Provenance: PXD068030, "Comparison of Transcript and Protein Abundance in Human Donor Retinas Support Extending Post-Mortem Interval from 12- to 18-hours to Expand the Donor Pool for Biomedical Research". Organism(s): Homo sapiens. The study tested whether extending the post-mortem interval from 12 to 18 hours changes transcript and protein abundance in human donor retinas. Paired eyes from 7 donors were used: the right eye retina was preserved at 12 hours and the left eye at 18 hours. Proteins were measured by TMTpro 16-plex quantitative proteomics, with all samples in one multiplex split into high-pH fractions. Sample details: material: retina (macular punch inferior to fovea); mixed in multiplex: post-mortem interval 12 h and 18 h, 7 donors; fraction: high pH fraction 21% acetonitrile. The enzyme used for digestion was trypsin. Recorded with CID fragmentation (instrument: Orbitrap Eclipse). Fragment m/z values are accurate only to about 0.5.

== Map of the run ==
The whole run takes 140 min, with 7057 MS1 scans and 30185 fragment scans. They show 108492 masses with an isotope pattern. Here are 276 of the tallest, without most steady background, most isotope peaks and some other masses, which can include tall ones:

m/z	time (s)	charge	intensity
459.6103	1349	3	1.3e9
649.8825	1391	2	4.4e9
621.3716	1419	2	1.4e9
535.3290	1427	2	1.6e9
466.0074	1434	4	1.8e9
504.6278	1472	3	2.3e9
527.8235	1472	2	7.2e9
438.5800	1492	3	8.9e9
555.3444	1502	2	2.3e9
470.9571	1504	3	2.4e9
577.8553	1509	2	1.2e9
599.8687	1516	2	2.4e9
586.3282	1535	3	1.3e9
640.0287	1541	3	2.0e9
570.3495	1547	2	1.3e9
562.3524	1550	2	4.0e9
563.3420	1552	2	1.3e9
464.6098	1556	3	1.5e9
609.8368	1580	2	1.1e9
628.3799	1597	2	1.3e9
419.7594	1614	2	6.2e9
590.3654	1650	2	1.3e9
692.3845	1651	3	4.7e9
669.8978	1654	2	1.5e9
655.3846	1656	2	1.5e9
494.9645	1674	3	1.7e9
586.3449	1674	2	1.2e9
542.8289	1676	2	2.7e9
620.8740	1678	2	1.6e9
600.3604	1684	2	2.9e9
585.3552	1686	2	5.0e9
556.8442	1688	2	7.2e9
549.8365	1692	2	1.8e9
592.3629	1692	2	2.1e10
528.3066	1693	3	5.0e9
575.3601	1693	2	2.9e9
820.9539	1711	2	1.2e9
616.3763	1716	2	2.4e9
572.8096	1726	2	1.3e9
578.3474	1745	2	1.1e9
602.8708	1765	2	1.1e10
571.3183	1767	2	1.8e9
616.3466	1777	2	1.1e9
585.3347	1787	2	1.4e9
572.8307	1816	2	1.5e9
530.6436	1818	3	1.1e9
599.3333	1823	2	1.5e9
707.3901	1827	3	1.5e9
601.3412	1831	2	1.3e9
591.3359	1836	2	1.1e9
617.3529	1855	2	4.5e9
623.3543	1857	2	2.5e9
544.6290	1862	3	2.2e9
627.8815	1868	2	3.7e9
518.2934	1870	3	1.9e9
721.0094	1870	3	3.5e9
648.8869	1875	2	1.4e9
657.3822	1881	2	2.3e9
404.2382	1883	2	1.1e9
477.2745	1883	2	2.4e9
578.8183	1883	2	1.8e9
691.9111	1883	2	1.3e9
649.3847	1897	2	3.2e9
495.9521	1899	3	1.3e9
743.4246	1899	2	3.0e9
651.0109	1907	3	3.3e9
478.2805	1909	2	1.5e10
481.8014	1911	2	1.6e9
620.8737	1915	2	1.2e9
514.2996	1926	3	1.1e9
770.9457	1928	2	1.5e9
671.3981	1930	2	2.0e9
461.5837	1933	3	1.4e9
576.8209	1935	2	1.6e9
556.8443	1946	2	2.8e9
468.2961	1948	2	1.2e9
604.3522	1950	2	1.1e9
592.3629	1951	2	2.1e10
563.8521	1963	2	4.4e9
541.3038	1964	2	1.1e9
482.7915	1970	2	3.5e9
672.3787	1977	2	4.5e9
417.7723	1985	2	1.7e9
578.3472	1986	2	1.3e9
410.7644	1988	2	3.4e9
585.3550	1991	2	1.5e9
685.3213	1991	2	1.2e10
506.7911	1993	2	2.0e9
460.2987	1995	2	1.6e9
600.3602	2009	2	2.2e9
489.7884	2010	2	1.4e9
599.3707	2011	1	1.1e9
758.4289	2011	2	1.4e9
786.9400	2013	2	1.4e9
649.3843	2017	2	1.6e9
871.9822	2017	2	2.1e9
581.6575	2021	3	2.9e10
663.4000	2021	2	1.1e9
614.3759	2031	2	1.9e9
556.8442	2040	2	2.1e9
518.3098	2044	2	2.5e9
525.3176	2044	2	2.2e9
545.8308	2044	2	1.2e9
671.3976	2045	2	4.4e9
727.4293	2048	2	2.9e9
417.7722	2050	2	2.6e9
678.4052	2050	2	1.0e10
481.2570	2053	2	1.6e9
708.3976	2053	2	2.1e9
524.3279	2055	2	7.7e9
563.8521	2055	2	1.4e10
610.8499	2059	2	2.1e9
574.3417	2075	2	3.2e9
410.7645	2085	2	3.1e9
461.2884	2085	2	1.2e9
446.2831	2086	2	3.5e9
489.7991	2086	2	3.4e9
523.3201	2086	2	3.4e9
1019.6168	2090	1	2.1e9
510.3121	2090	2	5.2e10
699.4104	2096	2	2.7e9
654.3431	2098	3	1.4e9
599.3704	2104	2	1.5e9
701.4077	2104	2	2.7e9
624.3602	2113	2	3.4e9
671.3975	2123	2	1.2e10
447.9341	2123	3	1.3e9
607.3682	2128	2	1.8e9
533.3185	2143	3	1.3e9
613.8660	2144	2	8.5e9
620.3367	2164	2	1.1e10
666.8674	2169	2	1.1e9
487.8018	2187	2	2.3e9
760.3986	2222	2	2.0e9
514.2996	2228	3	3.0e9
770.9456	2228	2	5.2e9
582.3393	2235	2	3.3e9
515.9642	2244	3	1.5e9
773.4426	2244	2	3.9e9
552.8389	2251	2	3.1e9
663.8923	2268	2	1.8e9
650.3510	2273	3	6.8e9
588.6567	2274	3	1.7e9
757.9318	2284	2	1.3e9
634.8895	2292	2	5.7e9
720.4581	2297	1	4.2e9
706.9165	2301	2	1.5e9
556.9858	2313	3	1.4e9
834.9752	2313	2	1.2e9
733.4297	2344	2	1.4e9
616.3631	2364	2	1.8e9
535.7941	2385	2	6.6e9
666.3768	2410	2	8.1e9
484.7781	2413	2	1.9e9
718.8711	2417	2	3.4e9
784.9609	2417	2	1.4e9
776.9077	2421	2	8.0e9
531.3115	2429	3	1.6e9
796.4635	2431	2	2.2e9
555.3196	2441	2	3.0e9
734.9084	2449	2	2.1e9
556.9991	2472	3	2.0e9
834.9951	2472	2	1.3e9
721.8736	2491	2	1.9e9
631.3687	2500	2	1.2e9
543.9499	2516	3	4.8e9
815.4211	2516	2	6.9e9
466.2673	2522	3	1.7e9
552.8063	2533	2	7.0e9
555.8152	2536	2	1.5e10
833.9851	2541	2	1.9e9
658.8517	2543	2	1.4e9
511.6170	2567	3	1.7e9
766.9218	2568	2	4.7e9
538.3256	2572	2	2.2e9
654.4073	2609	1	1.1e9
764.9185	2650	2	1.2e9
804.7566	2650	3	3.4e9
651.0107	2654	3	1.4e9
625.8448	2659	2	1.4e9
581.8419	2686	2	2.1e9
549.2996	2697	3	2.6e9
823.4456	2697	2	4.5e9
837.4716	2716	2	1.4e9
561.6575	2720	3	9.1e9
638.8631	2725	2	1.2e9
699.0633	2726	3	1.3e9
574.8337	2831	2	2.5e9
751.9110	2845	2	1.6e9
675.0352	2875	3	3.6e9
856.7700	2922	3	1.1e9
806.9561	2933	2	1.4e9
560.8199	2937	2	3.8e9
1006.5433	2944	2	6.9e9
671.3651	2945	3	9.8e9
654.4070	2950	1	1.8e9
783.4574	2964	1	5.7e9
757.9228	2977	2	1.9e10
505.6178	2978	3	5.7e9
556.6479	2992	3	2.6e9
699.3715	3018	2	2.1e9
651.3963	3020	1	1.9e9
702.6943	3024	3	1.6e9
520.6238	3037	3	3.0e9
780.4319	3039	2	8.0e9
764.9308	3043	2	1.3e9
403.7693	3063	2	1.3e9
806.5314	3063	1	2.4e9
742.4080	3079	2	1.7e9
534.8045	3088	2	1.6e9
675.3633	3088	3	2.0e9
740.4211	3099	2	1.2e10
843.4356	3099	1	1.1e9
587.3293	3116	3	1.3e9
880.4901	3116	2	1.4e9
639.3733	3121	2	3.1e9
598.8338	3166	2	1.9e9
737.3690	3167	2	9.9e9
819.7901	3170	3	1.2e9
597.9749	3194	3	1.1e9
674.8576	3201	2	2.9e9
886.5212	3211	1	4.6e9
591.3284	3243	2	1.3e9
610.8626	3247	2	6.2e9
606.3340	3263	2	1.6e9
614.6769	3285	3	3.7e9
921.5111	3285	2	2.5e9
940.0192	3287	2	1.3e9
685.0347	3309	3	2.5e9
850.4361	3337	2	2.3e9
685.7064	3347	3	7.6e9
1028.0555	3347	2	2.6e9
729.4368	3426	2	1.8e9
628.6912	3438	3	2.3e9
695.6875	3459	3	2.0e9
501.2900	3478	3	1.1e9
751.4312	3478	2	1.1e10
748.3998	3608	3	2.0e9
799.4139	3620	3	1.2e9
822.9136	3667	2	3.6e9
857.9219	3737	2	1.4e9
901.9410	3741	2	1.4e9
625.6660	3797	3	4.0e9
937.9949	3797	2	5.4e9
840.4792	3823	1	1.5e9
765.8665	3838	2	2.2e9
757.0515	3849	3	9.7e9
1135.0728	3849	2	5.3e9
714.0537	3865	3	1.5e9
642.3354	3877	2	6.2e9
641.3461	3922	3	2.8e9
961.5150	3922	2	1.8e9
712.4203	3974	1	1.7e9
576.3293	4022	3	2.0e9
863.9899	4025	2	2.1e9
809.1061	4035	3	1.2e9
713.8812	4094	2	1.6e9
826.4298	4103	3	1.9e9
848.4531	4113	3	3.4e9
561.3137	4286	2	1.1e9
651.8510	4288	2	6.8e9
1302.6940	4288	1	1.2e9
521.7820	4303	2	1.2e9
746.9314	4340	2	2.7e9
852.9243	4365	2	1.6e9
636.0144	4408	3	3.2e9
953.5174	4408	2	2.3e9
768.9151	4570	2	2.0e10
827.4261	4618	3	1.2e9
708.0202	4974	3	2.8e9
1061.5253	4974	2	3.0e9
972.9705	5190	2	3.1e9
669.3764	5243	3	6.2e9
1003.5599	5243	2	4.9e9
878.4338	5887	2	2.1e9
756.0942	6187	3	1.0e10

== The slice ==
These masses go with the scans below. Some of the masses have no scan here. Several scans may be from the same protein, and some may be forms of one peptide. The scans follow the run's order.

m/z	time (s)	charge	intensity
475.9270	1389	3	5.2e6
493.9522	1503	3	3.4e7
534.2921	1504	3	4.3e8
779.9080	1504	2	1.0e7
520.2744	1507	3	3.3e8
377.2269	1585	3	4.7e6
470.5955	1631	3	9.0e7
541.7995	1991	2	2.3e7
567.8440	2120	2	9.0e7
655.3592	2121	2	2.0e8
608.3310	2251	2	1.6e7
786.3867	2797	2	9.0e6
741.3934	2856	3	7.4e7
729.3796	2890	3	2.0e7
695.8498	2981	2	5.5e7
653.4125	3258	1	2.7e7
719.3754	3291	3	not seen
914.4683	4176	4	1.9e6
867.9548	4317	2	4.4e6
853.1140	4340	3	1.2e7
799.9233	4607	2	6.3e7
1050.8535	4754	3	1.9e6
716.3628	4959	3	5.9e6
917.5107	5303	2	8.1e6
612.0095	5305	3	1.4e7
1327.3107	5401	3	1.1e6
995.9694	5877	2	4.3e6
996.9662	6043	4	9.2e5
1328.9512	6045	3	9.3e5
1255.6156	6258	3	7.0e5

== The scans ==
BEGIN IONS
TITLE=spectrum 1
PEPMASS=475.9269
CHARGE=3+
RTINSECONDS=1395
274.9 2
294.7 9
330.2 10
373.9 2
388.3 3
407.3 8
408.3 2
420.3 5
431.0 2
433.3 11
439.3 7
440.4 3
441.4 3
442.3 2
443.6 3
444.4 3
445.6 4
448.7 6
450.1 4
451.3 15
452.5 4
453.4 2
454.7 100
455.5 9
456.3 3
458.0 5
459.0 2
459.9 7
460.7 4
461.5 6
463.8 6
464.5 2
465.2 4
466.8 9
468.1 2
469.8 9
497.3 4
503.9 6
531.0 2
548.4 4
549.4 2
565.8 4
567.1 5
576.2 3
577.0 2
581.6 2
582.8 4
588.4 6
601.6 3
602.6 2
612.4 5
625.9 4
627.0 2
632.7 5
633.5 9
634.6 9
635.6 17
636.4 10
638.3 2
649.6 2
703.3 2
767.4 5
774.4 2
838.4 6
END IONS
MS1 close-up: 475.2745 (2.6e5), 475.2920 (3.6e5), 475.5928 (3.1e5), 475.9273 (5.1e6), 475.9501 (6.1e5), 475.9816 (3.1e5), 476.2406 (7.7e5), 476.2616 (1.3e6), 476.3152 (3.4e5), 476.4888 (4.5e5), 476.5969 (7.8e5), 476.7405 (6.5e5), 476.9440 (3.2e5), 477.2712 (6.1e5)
Peak annotations:
mz,ion
451.3,y1 +K[TMTpro]
588.4,y2 +H
294.7,y2 2+
503.9,y6 2+
420.3,b1 +[TMTpro]-D
638.3,b3 +M[Oxidation]A
767.4,b4 +E
838.4,b5 +A
433.3,y1-H2O
330.2,y3 2+ or y6-H2O 3+
469.8,parent-H2O 3+
452.5,y1 isotope
Interpretation: [TMTpro]-DM[Oxidation]AEAHK[TMTpro] [90%]

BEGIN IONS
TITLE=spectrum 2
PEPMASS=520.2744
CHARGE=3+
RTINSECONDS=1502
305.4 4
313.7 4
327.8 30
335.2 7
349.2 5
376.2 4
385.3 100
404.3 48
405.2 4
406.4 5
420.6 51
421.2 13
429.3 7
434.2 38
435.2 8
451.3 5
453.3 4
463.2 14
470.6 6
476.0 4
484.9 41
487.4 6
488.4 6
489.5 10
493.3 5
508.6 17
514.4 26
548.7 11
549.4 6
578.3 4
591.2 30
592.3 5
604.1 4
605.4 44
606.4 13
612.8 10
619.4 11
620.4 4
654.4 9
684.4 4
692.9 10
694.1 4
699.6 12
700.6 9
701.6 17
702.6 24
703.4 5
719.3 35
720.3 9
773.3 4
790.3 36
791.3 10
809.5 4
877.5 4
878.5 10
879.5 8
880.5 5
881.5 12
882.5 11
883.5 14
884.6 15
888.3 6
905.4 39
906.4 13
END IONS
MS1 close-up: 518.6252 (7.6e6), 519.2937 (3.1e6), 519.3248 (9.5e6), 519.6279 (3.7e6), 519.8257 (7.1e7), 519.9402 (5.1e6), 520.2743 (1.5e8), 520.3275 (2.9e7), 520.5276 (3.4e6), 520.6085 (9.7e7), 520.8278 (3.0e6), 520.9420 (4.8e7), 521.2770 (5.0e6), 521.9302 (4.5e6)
Peak annotations:
mz,ion
335.2,y2 +C[Carbamidomethyl]R
463.2,y3 +Q
591.2,y4 +Q
719.3,y5 +Q
790.3,y6 +A
905.4,y7 +D
453.3,y7 2+
578.3,y9 2+ +LH
404.3,b1 +[TMTpro]-V
654.4,b3 +LH
327.8,b3 2+
385.3,b4 2+ +D
420.6,b5 2+ +A
484.9,b6 2+ +Q
548.7,b7 2+ +Q
612.8,b8 2+ +Q
692.9,b9 2+ +C[Carbamidomethyl]
773.3,y6-NH3
888.3,y7-NH3
376.2,a1
514.4,parent-H2O 3+
405.2,b1 isotope
592.3,y4 isotope
720.3,y5 isotope
791.3,y6 isotope
906.4,y7 isotope
Interpretation: [TMTpro]-VLHDAQQQC[Carbamidomethyl]R [99%]

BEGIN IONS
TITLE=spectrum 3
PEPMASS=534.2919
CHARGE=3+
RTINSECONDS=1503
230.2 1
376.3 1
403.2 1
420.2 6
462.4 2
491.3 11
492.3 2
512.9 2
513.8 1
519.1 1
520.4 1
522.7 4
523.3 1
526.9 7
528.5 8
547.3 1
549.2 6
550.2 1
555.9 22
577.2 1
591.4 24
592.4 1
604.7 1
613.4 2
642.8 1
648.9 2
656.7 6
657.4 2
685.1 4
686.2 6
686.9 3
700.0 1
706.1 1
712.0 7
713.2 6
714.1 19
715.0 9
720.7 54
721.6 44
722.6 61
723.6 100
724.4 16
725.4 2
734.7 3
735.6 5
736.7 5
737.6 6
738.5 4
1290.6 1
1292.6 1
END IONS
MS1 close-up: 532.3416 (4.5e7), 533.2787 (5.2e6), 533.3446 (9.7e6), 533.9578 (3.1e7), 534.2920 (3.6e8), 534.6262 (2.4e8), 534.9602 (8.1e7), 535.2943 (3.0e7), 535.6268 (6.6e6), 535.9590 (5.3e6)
Peak annotations:
mz,ion
420.2,y3 +MNR
549.2,y4 +E
555.9,y6 2+ +K[TMTpro]E
613.4,y7 2+ +D
491.3,b2 +[TMTpro]-AD
526.9,b4 2+ +K[TMTpro]E
591.4,b5 2+ +E
656.7,b6 2+ +M
714.1,b7 2+ +N
528.5,parent-H2O 3+
492.3,b2 isotope
550.2,y4 isotope
Interpretation: [TMTpro]-ADK[TMTpro]EEMNR [99%]

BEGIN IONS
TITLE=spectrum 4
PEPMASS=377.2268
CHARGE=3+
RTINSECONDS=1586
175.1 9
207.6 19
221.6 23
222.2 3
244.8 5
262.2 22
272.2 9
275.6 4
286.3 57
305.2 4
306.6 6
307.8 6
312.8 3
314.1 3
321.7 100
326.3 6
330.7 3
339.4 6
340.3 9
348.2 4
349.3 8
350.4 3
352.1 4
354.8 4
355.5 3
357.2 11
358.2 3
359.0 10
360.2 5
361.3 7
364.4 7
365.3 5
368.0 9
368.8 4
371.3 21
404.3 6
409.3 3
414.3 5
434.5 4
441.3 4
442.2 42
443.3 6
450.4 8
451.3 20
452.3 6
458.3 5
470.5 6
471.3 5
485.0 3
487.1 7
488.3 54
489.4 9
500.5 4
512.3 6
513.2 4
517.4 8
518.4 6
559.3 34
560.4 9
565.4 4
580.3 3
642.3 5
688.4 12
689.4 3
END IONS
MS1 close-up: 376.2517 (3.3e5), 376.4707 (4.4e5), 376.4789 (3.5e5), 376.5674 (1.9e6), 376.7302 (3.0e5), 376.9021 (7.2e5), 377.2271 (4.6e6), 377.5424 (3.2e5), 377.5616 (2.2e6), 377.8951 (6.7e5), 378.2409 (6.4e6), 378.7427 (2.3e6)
Peak annotations:
mz,ion
175.1,y1 +R
262.2,y2 +S
488.3,y4 +LL
559.3,y5 +A
688.4,y6 +E
442.2,b1 +[TMTpro]-H
221.6,b1 2+
286.3,b2 2+ +E
642.3,b3 +A
321.7,b3 2+
357.2,y3-H2O
414.3,a1
371.3,parent-H2O 3+
443.3,b1 isotope
489.4,y4 isotope
560.4,y5 isotope
689.4,y6 isotope
Interpretation: [TMTpro]-HEALLSR [95%]

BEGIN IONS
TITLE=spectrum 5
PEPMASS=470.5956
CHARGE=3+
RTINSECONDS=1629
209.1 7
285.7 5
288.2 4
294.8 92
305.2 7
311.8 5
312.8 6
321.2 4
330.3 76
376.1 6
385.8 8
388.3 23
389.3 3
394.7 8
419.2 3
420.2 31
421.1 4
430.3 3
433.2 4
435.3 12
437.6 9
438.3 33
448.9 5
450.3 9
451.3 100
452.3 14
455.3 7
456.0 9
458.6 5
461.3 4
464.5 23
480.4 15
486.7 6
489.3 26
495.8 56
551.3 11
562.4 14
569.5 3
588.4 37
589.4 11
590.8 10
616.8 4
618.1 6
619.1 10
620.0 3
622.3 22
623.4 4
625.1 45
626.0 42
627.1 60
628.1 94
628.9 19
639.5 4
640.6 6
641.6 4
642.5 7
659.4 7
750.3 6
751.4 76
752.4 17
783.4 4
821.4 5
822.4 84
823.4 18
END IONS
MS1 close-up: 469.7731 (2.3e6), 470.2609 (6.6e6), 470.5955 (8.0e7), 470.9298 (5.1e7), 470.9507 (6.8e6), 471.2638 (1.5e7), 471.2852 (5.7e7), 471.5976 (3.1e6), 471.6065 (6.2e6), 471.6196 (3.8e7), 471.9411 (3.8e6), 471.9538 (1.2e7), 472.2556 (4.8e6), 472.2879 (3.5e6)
Relative to scan 1, the neutral mass is about 15.99 Da lighter. Shared peaks include that scan's b1, y1, y2 and y2 2+. Moved by the same mass, divided by the ion's charge: that scan's b3 to 622.3, b4 to 751.4, b5 to 822.4, y6 2+ to 495.8.
Peak annotations:
mz,ion
451.3,y1 +K[TMTpro]
588.4,y2 +H
294.8,y2 2+
659.4,y3 +A
330.3,y3 2+
394.7,y4 2+ +E
430.3,y5 2+ +A
495.8,y6 2+ +M
420.2,b1 +[TMTpro]-D
551.3,b2 +M
622.3,b3 +A
751.4,b4 +E
822.4,b5 +A
480.4,b6 2+ +H
385.8,y4-H2O 2+
421.1,b1 isotope
452.3,y1 isotope
589.4,y2 isotope
623.4,b3 isotope
752.4,b4 isotope
823.4,b5 isotope
Interpretation: [TMTpro]-DMAEAHK[TMTpro] [99%]

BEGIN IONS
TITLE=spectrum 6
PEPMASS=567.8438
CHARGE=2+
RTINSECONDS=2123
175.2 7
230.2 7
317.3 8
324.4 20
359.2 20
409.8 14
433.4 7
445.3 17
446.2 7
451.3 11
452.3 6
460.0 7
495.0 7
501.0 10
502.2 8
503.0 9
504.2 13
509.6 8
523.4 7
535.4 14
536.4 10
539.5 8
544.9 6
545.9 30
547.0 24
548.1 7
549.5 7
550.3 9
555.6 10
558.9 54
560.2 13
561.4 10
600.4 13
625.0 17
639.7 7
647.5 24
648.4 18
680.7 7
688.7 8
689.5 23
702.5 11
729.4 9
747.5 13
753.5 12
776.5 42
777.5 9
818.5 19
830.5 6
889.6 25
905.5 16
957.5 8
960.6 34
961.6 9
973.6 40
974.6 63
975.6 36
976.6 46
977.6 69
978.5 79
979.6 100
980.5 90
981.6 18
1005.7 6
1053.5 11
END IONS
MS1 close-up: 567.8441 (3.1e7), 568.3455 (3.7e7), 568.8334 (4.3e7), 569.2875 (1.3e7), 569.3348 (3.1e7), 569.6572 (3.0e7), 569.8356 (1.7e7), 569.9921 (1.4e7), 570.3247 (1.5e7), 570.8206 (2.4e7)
Peak annotations:
mz,ion
175.2,y1 +R
317.3,y3 +AA
600.4,y6 +LVA
729.4,y7 +E
535.4,b2 +[TMTpro]-TE
648.4,b3 +L
747.5,b4 +V
818.5,b5 +A
889.6,b6 +A
960.6,b7 +A
558.9,parent-H2O 2+
961.6,b7 isotope
Interpretation: [TMTpro]-TELVAAAR [90%]

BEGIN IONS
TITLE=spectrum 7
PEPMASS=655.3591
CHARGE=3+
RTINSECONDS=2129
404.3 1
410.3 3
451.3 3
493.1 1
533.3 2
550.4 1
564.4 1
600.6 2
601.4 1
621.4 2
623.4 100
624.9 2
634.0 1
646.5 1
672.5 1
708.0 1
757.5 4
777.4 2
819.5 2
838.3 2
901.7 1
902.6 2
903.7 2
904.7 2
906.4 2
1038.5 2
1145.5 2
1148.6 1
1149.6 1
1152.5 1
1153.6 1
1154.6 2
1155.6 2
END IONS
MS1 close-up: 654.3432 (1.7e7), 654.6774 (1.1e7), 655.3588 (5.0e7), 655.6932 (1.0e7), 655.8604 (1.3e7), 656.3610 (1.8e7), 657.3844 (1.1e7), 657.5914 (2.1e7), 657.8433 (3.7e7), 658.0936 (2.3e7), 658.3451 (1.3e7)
Peak annotations:
mz,ion
451.3,y1 +K[TMTpro]
410.3,y5 2+
1149.6,y8 +ESN
623.4,y9 2+ +P
621.4,b4
1145.5,b9
757.5,b13 2+
Interpretation: [TMTpro]-TSGAPPESNPGDVK[TMTpro] [99%]

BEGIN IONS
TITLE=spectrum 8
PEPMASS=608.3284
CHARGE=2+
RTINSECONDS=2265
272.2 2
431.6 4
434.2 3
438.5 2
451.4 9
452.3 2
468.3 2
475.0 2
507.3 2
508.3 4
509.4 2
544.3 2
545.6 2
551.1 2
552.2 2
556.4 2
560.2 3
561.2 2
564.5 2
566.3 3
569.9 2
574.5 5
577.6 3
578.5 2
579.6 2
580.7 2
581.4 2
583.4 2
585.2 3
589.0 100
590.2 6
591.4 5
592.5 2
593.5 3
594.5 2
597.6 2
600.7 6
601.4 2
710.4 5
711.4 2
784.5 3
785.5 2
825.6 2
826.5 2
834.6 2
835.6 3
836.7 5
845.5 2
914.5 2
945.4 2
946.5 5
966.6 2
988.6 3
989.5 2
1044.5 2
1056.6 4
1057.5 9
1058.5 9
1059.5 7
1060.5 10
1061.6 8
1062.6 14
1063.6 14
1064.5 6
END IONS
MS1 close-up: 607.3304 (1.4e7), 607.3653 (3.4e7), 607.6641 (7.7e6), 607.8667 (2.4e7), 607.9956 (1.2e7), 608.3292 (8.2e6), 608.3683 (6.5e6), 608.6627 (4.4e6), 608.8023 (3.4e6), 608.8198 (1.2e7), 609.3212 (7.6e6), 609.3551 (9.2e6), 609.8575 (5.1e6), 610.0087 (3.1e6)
Peak annotations: no ion series assigned
Interpretation: unassigned

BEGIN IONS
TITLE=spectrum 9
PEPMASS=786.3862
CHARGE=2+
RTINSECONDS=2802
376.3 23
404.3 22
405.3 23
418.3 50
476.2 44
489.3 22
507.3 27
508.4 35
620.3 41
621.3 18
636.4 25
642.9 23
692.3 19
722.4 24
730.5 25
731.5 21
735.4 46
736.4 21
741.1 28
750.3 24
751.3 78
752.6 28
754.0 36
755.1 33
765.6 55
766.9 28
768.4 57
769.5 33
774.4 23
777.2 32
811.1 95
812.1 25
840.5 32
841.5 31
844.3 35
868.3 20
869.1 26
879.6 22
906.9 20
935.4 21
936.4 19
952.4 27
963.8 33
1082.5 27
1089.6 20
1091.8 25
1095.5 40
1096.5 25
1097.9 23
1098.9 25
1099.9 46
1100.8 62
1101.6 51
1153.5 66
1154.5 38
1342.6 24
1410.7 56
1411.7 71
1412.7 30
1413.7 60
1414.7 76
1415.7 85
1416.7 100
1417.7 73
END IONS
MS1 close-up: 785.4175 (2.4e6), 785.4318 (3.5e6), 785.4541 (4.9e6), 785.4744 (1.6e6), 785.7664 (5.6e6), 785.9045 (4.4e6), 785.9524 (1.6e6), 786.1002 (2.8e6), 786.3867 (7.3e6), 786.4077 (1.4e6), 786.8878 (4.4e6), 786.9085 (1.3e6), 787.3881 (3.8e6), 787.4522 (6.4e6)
Peak annotations:
mz,ion
952.4,y7
620.3,b3 +[TMTpro]-SVE
1153.5,b7
935.4,y7-NH3
777.2,parent-H2O 2+
621.3,b3 isotope
1154.5,b7 isotope
Interpretation: [TMTpro]-SVENC[Carbamidomethyl]VC[Carbamidomethyl]IMR [60%]

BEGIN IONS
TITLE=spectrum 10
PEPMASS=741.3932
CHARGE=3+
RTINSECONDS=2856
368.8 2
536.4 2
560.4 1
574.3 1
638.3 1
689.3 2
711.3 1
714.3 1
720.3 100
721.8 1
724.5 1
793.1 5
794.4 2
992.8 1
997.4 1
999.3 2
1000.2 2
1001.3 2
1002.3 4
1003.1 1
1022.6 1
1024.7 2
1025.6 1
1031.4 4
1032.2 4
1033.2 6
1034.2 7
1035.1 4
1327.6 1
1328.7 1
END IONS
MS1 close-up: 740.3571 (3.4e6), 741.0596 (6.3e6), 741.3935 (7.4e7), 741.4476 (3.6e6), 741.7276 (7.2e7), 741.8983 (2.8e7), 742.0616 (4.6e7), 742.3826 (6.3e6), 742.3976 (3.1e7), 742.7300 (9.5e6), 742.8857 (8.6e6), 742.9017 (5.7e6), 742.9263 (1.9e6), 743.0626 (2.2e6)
Peak annotations:
mz,ion
368.8,y3 2+ +K[TMTpro]ER
536.4,y6 2+ +YGD
793.1,y11 2+
638.3,b3 +[TMTpro]-AM[Oxidation]D
1022.6,b7
1024.7,b13 2+
Interpretation: [TMTpro]-AM[Oxidation]DTLGIEYGDK[TMTpro]ER [90%]

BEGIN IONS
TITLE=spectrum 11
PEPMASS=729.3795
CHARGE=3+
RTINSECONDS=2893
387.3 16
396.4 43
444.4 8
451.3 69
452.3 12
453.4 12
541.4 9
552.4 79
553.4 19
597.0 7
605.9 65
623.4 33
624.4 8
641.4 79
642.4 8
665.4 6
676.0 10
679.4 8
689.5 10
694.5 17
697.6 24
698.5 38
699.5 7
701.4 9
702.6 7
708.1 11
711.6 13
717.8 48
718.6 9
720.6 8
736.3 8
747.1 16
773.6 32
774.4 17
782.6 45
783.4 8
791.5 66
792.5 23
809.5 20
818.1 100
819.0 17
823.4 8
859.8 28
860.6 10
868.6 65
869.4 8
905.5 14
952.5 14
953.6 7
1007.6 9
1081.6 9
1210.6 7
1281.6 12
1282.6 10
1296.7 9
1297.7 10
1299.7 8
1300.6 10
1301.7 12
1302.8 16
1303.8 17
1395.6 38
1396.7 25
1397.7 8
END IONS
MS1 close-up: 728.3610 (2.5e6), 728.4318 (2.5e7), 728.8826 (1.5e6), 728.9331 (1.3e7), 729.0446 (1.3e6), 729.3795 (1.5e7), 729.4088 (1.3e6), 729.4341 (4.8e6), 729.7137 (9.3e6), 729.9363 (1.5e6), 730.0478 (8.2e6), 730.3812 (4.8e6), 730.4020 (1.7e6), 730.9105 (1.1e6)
Peak annotations:
mz,ion
451.3,y1 +K[TMTpro]
552.4,y2 +T
623.4,y3 +A
694.5,y4 +A
791.5,y5 +P
396.4,y5 2+
905.5,y6 +N
453.4,y6 2+
665.4,b3 +[TMTpro]-SSW
736.3,b4 +A
823.4,b5 +S
952.5,b6 +E
1081.6,b7 +E
541.4,b7 2+
1210.6,b8 +E
605.9,b8 2+
1281.6,b9 +A
641.4,b9 2+
1395.6,b10 +N
698.5,b10 2+
747.1,b11 2+ +P
782.6,b12 2+ +A
818.1,b13 2+ +A
868.6,b14 2+ +T
597.0,b8-H2O 2+
689.5,b10-H2O 2+
773.6,b12-H2O 2+
452.3,y1 isotope
624.4,y3 isotope
792.5,y5 isotope
953.6,b6 isotope
1282.6,b9 isotope
1396.7,b10 isotope
Interpretation: [TMTpro]-SSWASEEEANPAATK[TMTpro] [99%]

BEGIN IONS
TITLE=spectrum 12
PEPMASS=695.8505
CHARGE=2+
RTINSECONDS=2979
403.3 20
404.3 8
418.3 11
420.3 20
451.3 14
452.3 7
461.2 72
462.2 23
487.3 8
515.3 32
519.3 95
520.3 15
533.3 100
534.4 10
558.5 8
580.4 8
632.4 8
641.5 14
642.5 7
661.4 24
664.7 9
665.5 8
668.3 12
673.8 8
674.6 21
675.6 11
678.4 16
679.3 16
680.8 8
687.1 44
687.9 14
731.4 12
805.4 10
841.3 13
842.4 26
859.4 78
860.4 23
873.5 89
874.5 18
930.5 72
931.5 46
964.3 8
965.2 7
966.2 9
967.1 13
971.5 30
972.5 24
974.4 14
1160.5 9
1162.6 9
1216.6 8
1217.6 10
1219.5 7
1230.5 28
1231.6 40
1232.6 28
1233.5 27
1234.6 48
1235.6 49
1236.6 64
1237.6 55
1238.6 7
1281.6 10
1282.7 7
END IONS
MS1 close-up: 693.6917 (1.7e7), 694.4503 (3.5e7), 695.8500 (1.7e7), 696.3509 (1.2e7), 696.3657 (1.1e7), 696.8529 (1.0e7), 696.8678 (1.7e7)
Peak annotations:
mz,ion
461.2,y4
971.5,y8
420.3,b1 +[TMTpro]-D
668.3,b3 +TF
930.5,b5 +FD
1216.6,b8 +NAT
687.1,parent-H2O 2+
462.2,y4 isotope
931.5,b5 isotope
Interpretation: [TMTpro]-DTFFDNATR [90%]

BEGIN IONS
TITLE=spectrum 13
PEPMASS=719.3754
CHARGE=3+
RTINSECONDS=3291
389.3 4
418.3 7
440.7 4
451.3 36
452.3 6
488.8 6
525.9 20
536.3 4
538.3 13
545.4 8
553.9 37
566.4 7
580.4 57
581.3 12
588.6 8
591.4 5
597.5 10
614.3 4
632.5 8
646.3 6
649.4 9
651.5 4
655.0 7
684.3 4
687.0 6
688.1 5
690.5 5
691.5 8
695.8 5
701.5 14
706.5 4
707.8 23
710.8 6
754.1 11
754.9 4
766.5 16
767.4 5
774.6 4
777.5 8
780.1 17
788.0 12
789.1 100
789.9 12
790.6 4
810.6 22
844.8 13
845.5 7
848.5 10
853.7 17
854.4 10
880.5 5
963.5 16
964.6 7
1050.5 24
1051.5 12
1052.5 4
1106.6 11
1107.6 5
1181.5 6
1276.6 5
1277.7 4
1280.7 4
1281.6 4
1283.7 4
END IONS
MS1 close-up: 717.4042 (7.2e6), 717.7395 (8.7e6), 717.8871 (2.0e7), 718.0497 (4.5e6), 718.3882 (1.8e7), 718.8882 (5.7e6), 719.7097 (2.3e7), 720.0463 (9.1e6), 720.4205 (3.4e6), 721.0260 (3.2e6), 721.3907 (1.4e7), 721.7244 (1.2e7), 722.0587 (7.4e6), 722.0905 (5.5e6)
Peak annotations:
mz,ion
451.3,y1 +K[TMTpro]
580.4,y2 +E
766.5,y3 +W
880.5,y4 +N
440.7,y4 2+
1106.6,y6 +PE
553.9,y6 2+
597.5,y7 2+ +S
655.0,y8 2+ +D
690.5,y9 2+ +A
854.4,y13 2+
536.3,b3 +[TMTpro]-SGS
649.4,b4 +I
706.5,b5 +G
777.5,b6 +A
848.5,b7 +A
963.5,b8 +D
1050.5,b9 +S
525.9,b9 2+
1276.6,b11 +PE
789.1,b13 2+ +NW
853.7,b14 2+ +E
780.1,b13-H2O 2+
452.3,y1 isotope
581.3,y2 isotope
767.4,y3 isotope
964.6,b8 isotope
1051.5,b9 isotope
1107.6,y6 isotope
1277.7,b11 isotope
Interpretation: [TMTpro]-SGSIGAADSPENWEK[TMTpro] [99%]

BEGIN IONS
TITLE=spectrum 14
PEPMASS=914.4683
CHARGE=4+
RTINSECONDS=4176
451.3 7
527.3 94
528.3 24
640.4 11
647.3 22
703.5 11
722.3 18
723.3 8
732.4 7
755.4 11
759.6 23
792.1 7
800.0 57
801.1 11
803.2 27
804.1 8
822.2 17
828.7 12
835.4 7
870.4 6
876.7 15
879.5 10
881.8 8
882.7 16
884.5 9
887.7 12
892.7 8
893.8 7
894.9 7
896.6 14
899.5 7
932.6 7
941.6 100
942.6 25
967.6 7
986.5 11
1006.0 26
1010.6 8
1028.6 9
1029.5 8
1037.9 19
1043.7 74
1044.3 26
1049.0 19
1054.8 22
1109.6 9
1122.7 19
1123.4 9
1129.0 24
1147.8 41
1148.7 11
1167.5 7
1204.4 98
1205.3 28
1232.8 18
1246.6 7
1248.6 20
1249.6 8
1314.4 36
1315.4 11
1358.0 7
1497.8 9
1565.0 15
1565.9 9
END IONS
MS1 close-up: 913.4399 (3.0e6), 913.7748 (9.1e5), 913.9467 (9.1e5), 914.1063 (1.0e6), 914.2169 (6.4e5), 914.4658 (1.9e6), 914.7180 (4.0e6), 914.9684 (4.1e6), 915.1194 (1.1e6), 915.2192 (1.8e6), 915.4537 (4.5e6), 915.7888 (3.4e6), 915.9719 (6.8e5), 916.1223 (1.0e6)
Peak annotations:
mz,ion
527.3,y5
640.4,y6 +L
755.4,y7 +D
884.5,y8 +E
941.6,y9 +G
1028.6,y10 +S
1248.6,y12 +GY
887.7,y17 2+
732.4,b4
1109.6,b7 +N[Deamidated]DF
800.0,b9 2+ +GK[TMTpro]
828.7,b10 2+ +G
1054.8,b14 2+
1147.8,b16 2+ +SV
1204.4,b17 2+ +I
1232.8,b18 2+ +G
1314.4,b19 2+ +Y
1358.0,b20 2+ +S
1565.0,b24 2+
528.3,y5 isotope
942.6,y9 isotope
1029.5,y10 isotope
1249.6,y12 isotope
Interpretation: [TMTpro]-VQAEN[Deamidated]DFGK[TMTpro]GPEPESVIGYSGEDLPSAPR [90%]

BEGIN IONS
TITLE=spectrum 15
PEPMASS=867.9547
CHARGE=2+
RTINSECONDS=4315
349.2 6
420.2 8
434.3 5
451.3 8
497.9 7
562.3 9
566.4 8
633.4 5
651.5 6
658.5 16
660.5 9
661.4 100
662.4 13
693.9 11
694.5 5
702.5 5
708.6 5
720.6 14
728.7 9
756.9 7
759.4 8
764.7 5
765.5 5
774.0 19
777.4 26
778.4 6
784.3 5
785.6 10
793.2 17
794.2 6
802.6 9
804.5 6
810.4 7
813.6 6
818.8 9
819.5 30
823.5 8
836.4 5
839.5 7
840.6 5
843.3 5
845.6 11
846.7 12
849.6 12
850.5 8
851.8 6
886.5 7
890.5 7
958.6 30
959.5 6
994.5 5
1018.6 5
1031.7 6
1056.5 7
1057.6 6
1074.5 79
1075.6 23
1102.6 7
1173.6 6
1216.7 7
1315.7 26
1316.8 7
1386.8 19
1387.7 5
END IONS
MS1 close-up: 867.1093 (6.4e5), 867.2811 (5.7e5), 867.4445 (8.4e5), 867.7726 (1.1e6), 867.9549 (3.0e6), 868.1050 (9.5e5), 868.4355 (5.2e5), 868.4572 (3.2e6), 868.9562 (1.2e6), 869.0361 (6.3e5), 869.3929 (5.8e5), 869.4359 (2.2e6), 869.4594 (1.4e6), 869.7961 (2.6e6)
Peak annotations:
mz,ion
349.2,y3 +C[Carbamidomethyl]GL
420.2,y4 +A
633.4,y6 +NV
777.4,y8 +GS
890.5,y9 +L
1074.5,y11 +PS
1173.6,y12 +V
434.3,b1 +[TMTpro]-E
562.3,b2 +Q
661.4,b3 +V
845.6,b5 +PS
958.6,b6 +L
1102.6,b8 +GS
1216.7,b9 +N
1315.7,b10 +V
1386.8,b11 +A
702.5,y7-H2O
759.4,y8-H2O
1056.5,y11-H2O
662.4,b3 isotope
778.4,y8 isotope
1075.6,y11 isotope
1316.8,b10 isotope
1387.7,b11 isotope
Interpretation: [TMTpro]-EQVPSLGSNVAC[Carbamidomethyl]GL [99%]

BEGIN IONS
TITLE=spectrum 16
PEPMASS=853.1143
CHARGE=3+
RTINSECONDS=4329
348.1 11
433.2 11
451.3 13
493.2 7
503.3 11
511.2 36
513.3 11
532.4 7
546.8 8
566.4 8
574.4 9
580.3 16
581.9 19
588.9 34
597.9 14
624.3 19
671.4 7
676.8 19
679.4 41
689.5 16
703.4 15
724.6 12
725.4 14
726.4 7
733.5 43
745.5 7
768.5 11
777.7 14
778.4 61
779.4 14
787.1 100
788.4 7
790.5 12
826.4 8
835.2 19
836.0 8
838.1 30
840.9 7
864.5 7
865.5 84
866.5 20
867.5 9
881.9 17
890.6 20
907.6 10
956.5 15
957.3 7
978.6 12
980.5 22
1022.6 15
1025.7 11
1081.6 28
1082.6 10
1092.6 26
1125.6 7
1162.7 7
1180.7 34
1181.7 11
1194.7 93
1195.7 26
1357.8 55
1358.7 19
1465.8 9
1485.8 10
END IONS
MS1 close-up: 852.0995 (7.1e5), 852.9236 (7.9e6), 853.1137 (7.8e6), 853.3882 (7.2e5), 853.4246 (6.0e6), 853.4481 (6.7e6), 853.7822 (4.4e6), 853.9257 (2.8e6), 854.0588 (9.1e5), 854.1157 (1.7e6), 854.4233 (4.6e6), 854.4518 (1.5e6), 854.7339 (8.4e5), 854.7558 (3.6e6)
Peak annotations:
mz,ion
451.3,y1 +K[TMTpro]
566.4,y2 +D
778.4,y4 +PD
865.5,y5 +S
978.6,y6 +I
1092.6,y7 +N
689.5,y10 2+ +N[Deamidated]GI
768.5,y12 2+ +SA
826.4,y13 2+ +D
503.3,b2 +[TMTpro]-VV
574.4,b3 +A
703.4,b4 +E
907.6,b6 +GF
1022.6,b7 +D
1180.7,b9 +SA
676.8,b11 2+ +N[Deamidated]G
1465.8,b12 +I
733.5,b12 2+
790.5,b13 2+ +N
1162.7,b9-H2O
581.9,b9-H2O 2+
838.1,b14-H2O 2+
1081.6,a8
433.2,y5 2+ or y1-H2O
890.6,b15 2+ or y14-H2O 2+
779.4,y4 isotope
866.5,y5 isotope
1181.7,b9 isotope
Interpretation: [TMTpro]-VVAEGFDSAN[Deamidated]GINISPDDK[TMTpro] [95%]

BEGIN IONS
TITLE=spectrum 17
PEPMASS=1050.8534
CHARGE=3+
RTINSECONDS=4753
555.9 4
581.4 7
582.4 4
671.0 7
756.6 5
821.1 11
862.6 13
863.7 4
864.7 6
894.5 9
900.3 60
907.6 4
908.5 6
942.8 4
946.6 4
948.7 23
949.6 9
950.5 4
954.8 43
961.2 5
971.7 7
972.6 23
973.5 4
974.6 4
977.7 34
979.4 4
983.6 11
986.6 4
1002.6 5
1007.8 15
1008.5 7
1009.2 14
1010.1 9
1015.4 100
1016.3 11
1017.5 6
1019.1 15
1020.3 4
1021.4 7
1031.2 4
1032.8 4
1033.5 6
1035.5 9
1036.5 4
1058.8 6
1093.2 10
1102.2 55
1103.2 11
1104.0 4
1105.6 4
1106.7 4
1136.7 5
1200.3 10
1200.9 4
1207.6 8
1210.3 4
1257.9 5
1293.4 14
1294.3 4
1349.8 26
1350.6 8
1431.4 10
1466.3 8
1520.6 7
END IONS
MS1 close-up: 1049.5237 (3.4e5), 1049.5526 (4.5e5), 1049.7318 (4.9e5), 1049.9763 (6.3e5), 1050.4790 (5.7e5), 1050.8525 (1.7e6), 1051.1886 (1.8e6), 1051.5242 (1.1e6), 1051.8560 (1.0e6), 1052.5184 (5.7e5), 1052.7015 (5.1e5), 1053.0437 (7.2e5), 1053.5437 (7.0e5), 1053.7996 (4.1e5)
Peak annotations:
mz,ion
948.7,y9
1035.5,y10 +S
1136.7,y11 +T
1207.6,y12 +A
555.9,b4 2+
671.0,b6 2+ +TE
756.6,b8 2+ +GN
821.1,b9 2+ +E
972.6,b12 2+ +SSE
1007.8,b13 2+ +A
1058.8,b14 2+ +T
1102.2,b15 2+ +S
1200.3,b17 2+ +PV
1293.4,b19 2+ +N[Deamidated]A
1349.8,b20 2+ +I
1431.4,b21 2+ +Y
1093.2,b15-H2O 2+
949.6,y9 isotope
1036.5,y10 isotope
Interpretation: [TMTpro]-DK[TMTpro]EETEGNESSEATSPVN[Deamidated]AIYSLA [95%]

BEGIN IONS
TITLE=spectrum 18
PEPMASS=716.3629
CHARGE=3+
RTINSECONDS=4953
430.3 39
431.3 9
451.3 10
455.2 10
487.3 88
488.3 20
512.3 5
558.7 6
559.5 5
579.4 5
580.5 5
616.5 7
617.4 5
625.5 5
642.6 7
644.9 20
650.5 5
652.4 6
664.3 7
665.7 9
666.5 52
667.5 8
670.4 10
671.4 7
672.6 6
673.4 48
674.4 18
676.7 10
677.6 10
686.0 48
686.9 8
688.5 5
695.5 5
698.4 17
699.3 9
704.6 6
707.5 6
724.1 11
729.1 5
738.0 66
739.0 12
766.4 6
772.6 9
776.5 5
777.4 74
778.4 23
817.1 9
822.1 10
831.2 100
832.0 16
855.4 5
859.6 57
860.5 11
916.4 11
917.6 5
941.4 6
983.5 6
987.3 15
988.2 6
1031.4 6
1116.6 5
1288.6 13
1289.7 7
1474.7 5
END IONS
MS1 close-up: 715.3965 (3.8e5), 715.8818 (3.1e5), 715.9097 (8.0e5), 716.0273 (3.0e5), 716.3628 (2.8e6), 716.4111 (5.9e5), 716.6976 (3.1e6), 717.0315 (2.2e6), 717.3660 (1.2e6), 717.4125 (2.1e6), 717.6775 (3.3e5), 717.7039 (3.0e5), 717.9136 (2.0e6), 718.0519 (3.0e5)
Peak annotations:
mz,ion
430.3,y4
487.3,y5 +G
673.4,y6 +W
916.4,y8 +GW
1031.4,y9 +D
686.0,y12 2+ +PLE
664.3,b3 +[TMTpro]-EET
777.4,b4 +L
1116.6,b7 +PLE
616.5,b8 2+ +D
1288.6,b9 +G
644.9,b9 2+
1474.7,b10 +W
738.0,b10 2+
831.2,b11 2+ +W
987.3,b15 2+
822.1,b11-H2O 2+
859.6,b12 2+ or y7
431.3,y4 isotope
488.3,y5 isotope
674.4,y6 isotope
778.4,b4 isotope
917.6,y8 isotope
1289.7,b9 isotope
Interpretation: [TMTpro]-EETLPLEDGWWGPGTR [99%]

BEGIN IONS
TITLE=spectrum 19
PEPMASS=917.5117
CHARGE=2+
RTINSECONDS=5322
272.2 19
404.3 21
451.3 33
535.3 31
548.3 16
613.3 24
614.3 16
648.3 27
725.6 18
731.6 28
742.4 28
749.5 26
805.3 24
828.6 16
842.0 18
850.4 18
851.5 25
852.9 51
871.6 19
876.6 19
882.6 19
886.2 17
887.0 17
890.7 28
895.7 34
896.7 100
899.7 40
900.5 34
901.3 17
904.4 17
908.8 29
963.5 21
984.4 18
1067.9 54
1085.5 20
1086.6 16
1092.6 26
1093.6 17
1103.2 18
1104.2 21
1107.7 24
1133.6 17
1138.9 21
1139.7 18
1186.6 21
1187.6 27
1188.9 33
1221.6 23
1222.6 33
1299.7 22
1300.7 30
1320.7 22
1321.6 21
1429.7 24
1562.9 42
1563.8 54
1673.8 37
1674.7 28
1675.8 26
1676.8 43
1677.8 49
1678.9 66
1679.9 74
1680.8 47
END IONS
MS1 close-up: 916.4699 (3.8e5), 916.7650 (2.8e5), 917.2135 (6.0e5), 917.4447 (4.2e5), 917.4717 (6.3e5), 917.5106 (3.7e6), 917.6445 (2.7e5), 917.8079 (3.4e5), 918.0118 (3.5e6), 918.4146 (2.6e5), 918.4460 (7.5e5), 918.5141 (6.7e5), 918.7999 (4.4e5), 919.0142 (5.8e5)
Peak annotations:
mz,ion
272.2,y2 +PR
613.3,y5 +VLE
742.4,y6 +E
871.6,y7 +E
984.4,y8 +L
1085.5,y9 +T
1186.6,y10 +T
1299.7,y11 +L
535.3,b2 +[TMTpro]-TE
648.3,b3 +L
749.5,b4 +T
850.4,b5 +T
963.5,b6 +L
1092.6,b7 +E
1221.6,b8 +E
1320.7,b9 +V
1562.9,b11 +LE
1086.6,y9 isotope
1093.6,b7 isotope
1321.6,b9 isotope
Interpretation: [TMTpro]-TELTTLEEVLEPR [99%]

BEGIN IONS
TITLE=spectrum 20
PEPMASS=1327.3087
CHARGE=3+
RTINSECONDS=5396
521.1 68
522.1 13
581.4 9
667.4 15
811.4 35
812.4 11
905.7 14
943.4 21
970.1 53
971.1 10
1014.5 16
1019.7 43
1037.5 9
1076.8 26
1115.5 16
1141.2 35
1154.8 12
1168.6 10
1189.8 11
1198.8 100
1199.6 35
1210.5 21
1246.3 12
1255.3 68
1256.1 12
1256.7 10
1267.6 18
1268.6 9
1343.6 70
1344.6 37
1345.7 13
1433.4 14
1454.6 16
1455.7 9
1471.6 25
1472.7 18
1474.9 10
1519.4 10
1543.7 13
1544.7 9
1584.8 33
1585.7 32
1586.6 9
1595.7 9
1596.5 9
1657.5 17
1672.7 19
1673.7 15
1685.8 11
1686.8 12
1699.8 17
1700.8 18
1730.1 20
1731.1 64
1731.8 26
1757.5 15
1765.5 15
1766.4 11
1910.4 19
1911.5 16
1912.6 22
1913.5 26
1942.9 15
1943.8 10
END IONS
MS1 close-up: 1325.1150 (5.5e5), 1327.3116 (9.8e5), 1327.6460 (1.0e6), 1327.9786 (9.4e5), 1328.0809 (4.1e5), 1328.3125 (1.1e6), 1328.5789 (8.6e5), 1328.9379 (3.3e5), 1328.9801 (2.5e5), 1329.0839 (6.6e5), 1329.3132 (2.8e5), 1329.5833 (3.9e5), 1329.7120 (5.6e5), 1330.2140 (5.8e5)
Peak annotations:
mz,ion
667.4,y3 +SEK[TMTpro]
943.4,y5 +FE
1014.5,y6 +A
1115.5,y7 +T
1343.6,y9 +PM
1471.6,y10 +Q
1584.8,y11 +I
1699.8,y12 +D
1942.9,y14 +NE
1154.8,y17 2+ +HEV
581.4,b2 +[TMTpro]-YI
811.4,b4 +TE
1037.5,b6 +PE
1168.6,b7 +M
1267.6,b8 +V
1543.7,b10 +FE
1672.7,b11 +E
970.1,b13 2+ +HE
1019.7,b14 2+ +V
1076.8,b15 2+ +N
1141.2,b16 2+ +E
1198.8,b17 2+ +D
1255.3,b18 2+ +I
1433.4,b21 2+ +QPM
1519.4,b23 2+ +TA
1657.5,b25 2+ +FE
1765.5,b27 2+ +SE
1454.6,y10-NH3
1474.9,b22-H2O 2+
812.4,b4 isotope
1268.6,b8 isotope
1344.6,y9 isotope
1455.7,y10-NH3 isotope
1472.7,y10 isotope
1544.7,b10 isotope
1585.7,y11 isotope
1673.7,b11 isotope
1943.8,y14 isotope
Interpretation: [TMTpro]-YITEPEMVFEEHEVNEDIQPMTAFESEK[TMTpro] [99%]

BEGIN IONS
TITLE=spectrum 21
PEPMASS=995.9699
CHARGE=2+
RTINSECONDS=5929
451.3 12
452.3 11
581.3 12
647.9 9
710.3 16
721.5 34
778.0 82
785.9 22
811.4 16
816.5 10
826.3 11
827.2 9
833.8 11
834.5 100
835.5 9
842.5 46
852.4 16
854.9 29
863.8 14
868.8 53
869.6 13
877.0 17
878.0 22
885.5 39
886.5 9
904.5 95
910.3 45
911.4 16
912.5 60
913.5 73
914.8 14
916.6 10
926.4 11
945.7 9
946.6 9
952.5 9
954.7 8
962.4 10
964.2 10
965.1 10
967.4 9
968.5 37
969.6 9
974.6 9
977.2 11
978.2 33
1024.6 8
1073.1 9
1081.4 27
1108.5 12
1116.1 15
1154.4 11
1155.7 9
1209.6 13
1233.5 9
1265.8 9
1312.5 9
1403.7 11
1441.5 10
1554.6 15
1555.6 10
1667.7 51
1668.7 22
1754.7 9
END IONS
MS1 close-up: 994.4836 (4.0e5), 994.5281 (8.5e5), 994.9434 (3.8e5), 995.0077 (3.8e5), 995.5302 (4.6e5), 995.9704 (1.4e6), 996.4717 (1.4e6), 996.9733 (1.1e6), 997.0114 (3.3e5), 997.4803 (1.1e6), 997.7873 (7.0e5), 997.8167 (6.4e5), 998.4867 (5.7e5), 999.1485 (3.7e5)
Peak annotations:
mz,ion
1081.4,y10
910.3,b5
1154.4,b7 +PF
1312.5,b9 +SA
1441.5,b10 +E
1554.6,b11 +L
1667.7,b12 +L
1754.7,b13 +S
911.4,b5 isotope
1668.7,b12 isotope
Interpretation: [TMTpro]-MEDTEPFSAELLSAM[Oxidation] [90%]

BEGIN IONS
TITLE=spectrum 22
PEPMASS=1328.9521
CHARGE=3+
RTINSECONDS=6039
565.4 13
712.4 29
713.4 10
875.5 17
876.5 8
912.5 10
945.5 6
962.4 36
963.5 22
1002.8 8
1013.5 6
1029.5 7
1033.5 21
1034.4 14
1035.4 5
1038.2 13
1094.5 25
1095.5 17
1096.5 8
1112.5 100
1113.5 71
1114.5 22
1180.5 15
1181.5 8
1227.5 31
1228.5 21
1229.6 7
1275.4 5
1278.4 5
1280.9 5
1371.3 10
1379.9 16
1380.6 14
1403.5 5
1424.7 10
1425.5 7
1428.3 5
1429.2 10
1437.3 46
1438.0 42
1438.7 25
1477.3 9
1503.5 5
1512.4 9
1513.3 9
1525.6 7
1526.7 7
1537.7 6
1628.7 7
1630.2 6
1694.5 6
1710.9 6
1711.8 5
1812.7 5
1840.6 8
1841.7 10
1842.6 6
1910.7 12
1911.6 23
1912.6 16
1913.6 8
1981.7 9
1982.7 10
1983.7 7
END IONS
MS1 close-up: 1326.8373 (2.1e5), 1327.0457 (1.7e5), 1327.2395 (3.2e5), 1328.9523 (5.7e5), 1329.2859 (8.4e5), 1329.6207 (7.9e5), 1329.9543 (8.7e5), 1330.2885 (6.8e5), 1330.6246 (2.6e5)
Peak annotations:
mz,ion
565.4,y2 +NK[TMTpro]
712.4,y3 +F
875.5,y4 +Y
962.4,y5 +S
1033.5,y6 +A
1180.5,y7 +F
1424.7,y9 +DE
1002.8,y14 2+
1038.2,y15 2+ +A
1379.9,y21 2+
1437.3,y22 2+ +D
912.5,b5
1013.5,b6 +T
1112.5,b7 +V
1227.5,b8 +D
1438.7,b10 +PN
1910.7,b14
1512.4,b24 2+
1710.9,b27 2+ +SYF
945.5,y5-NH3
1094.5,b7-H2O
713.4,y3 isotope
876.5,y4 isotope
963.5,y5 isotope
1034.4,y6 isotope
1095.5,b7-H2O isotope
1113.5,b7 isotope
1181.5,y7 isotope
1228.5,b8 isotope
1425.5,y9 isotope
Interpretation: [TMTpro]-VYDETTVDPNDEEVAYDEATDEFASYFNK[TMTpro] [99%]

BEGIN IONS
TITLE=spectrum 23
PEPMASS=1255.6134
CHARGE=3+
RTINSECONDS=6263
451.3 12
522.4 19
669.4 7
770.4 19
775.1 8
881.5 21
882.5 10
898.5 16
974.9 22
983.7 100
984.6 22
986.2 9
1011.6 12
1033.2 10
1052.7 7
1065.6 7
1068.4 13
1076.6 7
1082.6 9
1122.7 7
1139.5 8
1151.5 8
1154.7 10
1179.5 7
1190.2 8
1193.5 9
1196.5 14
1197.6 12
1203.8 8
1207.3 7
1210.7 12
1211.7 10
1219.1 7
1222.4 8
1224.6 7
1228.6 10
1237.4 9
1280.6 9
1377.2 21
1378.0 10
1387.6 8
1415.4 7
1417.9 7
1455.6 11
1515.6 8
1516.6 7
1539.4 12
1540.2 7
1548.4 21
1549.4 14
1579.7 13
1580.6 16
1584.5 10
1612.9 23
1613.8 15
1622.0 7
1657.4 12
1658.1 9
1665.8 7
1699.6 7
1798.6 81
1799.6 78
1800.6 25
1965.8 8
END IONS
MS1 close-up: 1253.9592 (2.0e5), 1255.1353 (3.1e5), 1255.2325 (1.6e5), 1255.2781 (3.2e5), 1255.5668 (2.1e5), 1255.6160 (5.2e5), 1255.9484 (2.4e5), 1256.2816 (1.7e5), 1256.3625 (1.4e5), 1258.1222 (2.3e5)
Peak annotations:
mz,ion
451.3,y1 +K[TMTpro]
522.4,y2 +A
669.4,y3 +F
770.4,y4 +T
898.5,y5 +Q
1011.6,y6 +L
1082.6,y7 +A
1210.7,y8 +Q
983.7,y15 2+
1033.2,y16 2+ +V
1665.8,y27 2+
1068.4,b7
1455.6,b10 +EEE
1584.5,b11 +E
1699.6,b12 +D
1798.6,b13 +V
1377.2,b22 2+
1548.4,b25 2+ +LQT
1657.4,b27 2+ +FA
881.5,y5-NH3
1065.6,y7-NH3
1179.5,b8-H2O
1539.4,b25-H2O 2+
1154.7,b18-H2O 2+ or y18 2+
882.5,y5-NH3 isotope
1211.7,y8 isotope
1799.6,b13 isotope
Interpretation: [TMTpro]-ESPFSSEEEEEDVPLDSDVEQALQTFAK[TMTpro] isolated at M+1 [99%]

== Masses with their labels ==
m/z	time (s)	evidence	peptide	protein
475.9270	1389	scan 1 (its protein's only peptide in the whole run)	[TMTpro]-DM[Oxidation]AEAHK[TMTpro]	PSMD9 (rests on one peptide)
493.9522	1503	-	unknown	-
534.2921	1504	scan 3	[TMTpro]-ADK[TMTpro]EEMNR	ATP6V1C1
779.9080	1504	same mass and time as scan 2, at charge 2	[TMTpro]-VLHDAQQQC[Carbamidomethyl]R	ILVBL
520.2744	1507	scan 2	[TMTpro]-VLHDAQQQC[Carbamidomethyl]R	ILVBL
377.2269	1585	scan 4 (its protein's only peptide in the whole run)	[TMTpro]-HEALLSR	ACCSL (or a close relative) (rests on one peptide)
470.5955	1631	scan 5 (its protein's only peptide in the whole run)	[TMTpro]-DMAEAHK[TMTpro]	PSMD9 (rests on one peptide)
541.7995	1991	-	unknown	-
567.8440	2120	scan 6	[TMTpro]-TELVAAAR	TTYH1
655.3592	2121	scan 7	[TMTpro]-TSGAPPESNPGDVK[TMTpro]	NFASC
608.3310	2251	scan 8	unknown	-
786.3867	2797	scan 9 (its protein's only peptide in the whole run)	[TMTpro]-SVENC[Carbamidomethyl]VC[Carbamidomethyl]IMR (uncertain)	ARVCF, if the peptide is right (rests on one peptide)
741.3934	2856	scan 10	[TMTpro]-AM[Oxidation]DTLGIEYGDK[TMTpro]ER	GNAO1
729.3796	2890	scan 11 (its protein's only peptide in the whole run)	[TMTpro]-SSWASEEEANPAATK[TMTpro]	HTT (rests on one peptide)
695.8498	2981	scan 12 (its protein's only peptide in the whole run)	[TMTpro]-DTFFDNATR	ANO2 (rests on one peptide)
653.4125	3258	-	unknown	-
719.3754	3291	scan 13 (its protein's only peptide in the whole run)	[TMTpro]-SGSIGAADSPENWEK[TMTpro]	HMCES (rests on one peptide)
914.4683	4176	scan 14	[TMTpro]-VQAEN[Deamidated]DFGK[TMTpro]GPEPESVIGYSGEDLPSAPR	a variant or close relative of NFASC
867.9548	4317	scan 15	[TMTpro]-EQVPSLGSNVAC[Carbamidomethyl]GL	ILVBL
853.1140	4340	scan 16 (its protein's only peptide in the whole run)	[TMTpro]-VVAEGFDSAN[Deamidated]GINISPDDK[TMTpro]	PON2 (rests on one peptide)
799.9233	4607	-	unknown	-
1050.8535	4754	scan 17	[TMTpro]-DK[TMTpro]EETEGNESSEATSPVN[Deamidated]AIYSLA	NFASC
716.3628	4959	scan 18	[TMTpro]-EETLPLEDGWWGPGTR	EPHX1
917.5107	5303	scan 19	[TMTpro]-TELTTLEEVLEPR	TTYH1
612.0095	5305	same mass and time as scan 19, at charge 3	[TMTpro]-TELTTLEEVLEPR	TTYH1
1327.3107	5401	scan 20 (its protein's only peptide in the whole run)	[TMTpro]-YITEPEMVFEEHEVNEDIQPMTAFESEK[TMTpro]	GRSF1 (rests on one peptide)
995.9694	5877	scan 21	[TMTpro]-MEDTEPFSAELLSAM[Oxidation]	GNAO1
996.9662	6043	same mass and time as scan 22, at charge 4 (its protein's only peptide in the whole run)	[TMTpro]-VYDETTVDPNDEEVAYDEATDEFASYFNK[TMTpro]	RPF1 (rests on one peptide)
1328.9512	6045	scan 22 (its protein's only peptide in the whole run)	[TMTpro]-VYDETTVDPNDEEVAYDEATDEFASYFNK[TMTpro]	RPF1 (rests on one peptide)
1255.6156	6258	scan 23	[TMTpro]-ESPFSSEEEEEDVPLDSDVEQALQTFAK[TMTpro] isolated at M+1	MICAL1

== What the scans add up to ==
- Scans 2 and 15: 2 peptides of 2-hydroxyacyl-CoA lyase 2 (ILVBL, A1L0T0). These scans cover residues 557-570 and 600-609 of its 632 residues.
- Scans 6 and 19: 2 peptides of Protein tweety homolog 1 (TTYH1, Q9H313). These scans cover residues 153-173 of its 450 residues.
- Scans 7, 14 and 17: 3 peptides of Neurofascin (NFASC, O94856) or of its close relatives.
- Scans 10 and 21: 2 peptides of Guanine nucleotide-binding protein G(o) subunit alpha (GNAO1, P09471). These scans cover residues 87-100 and 114-128 of its 354 residues.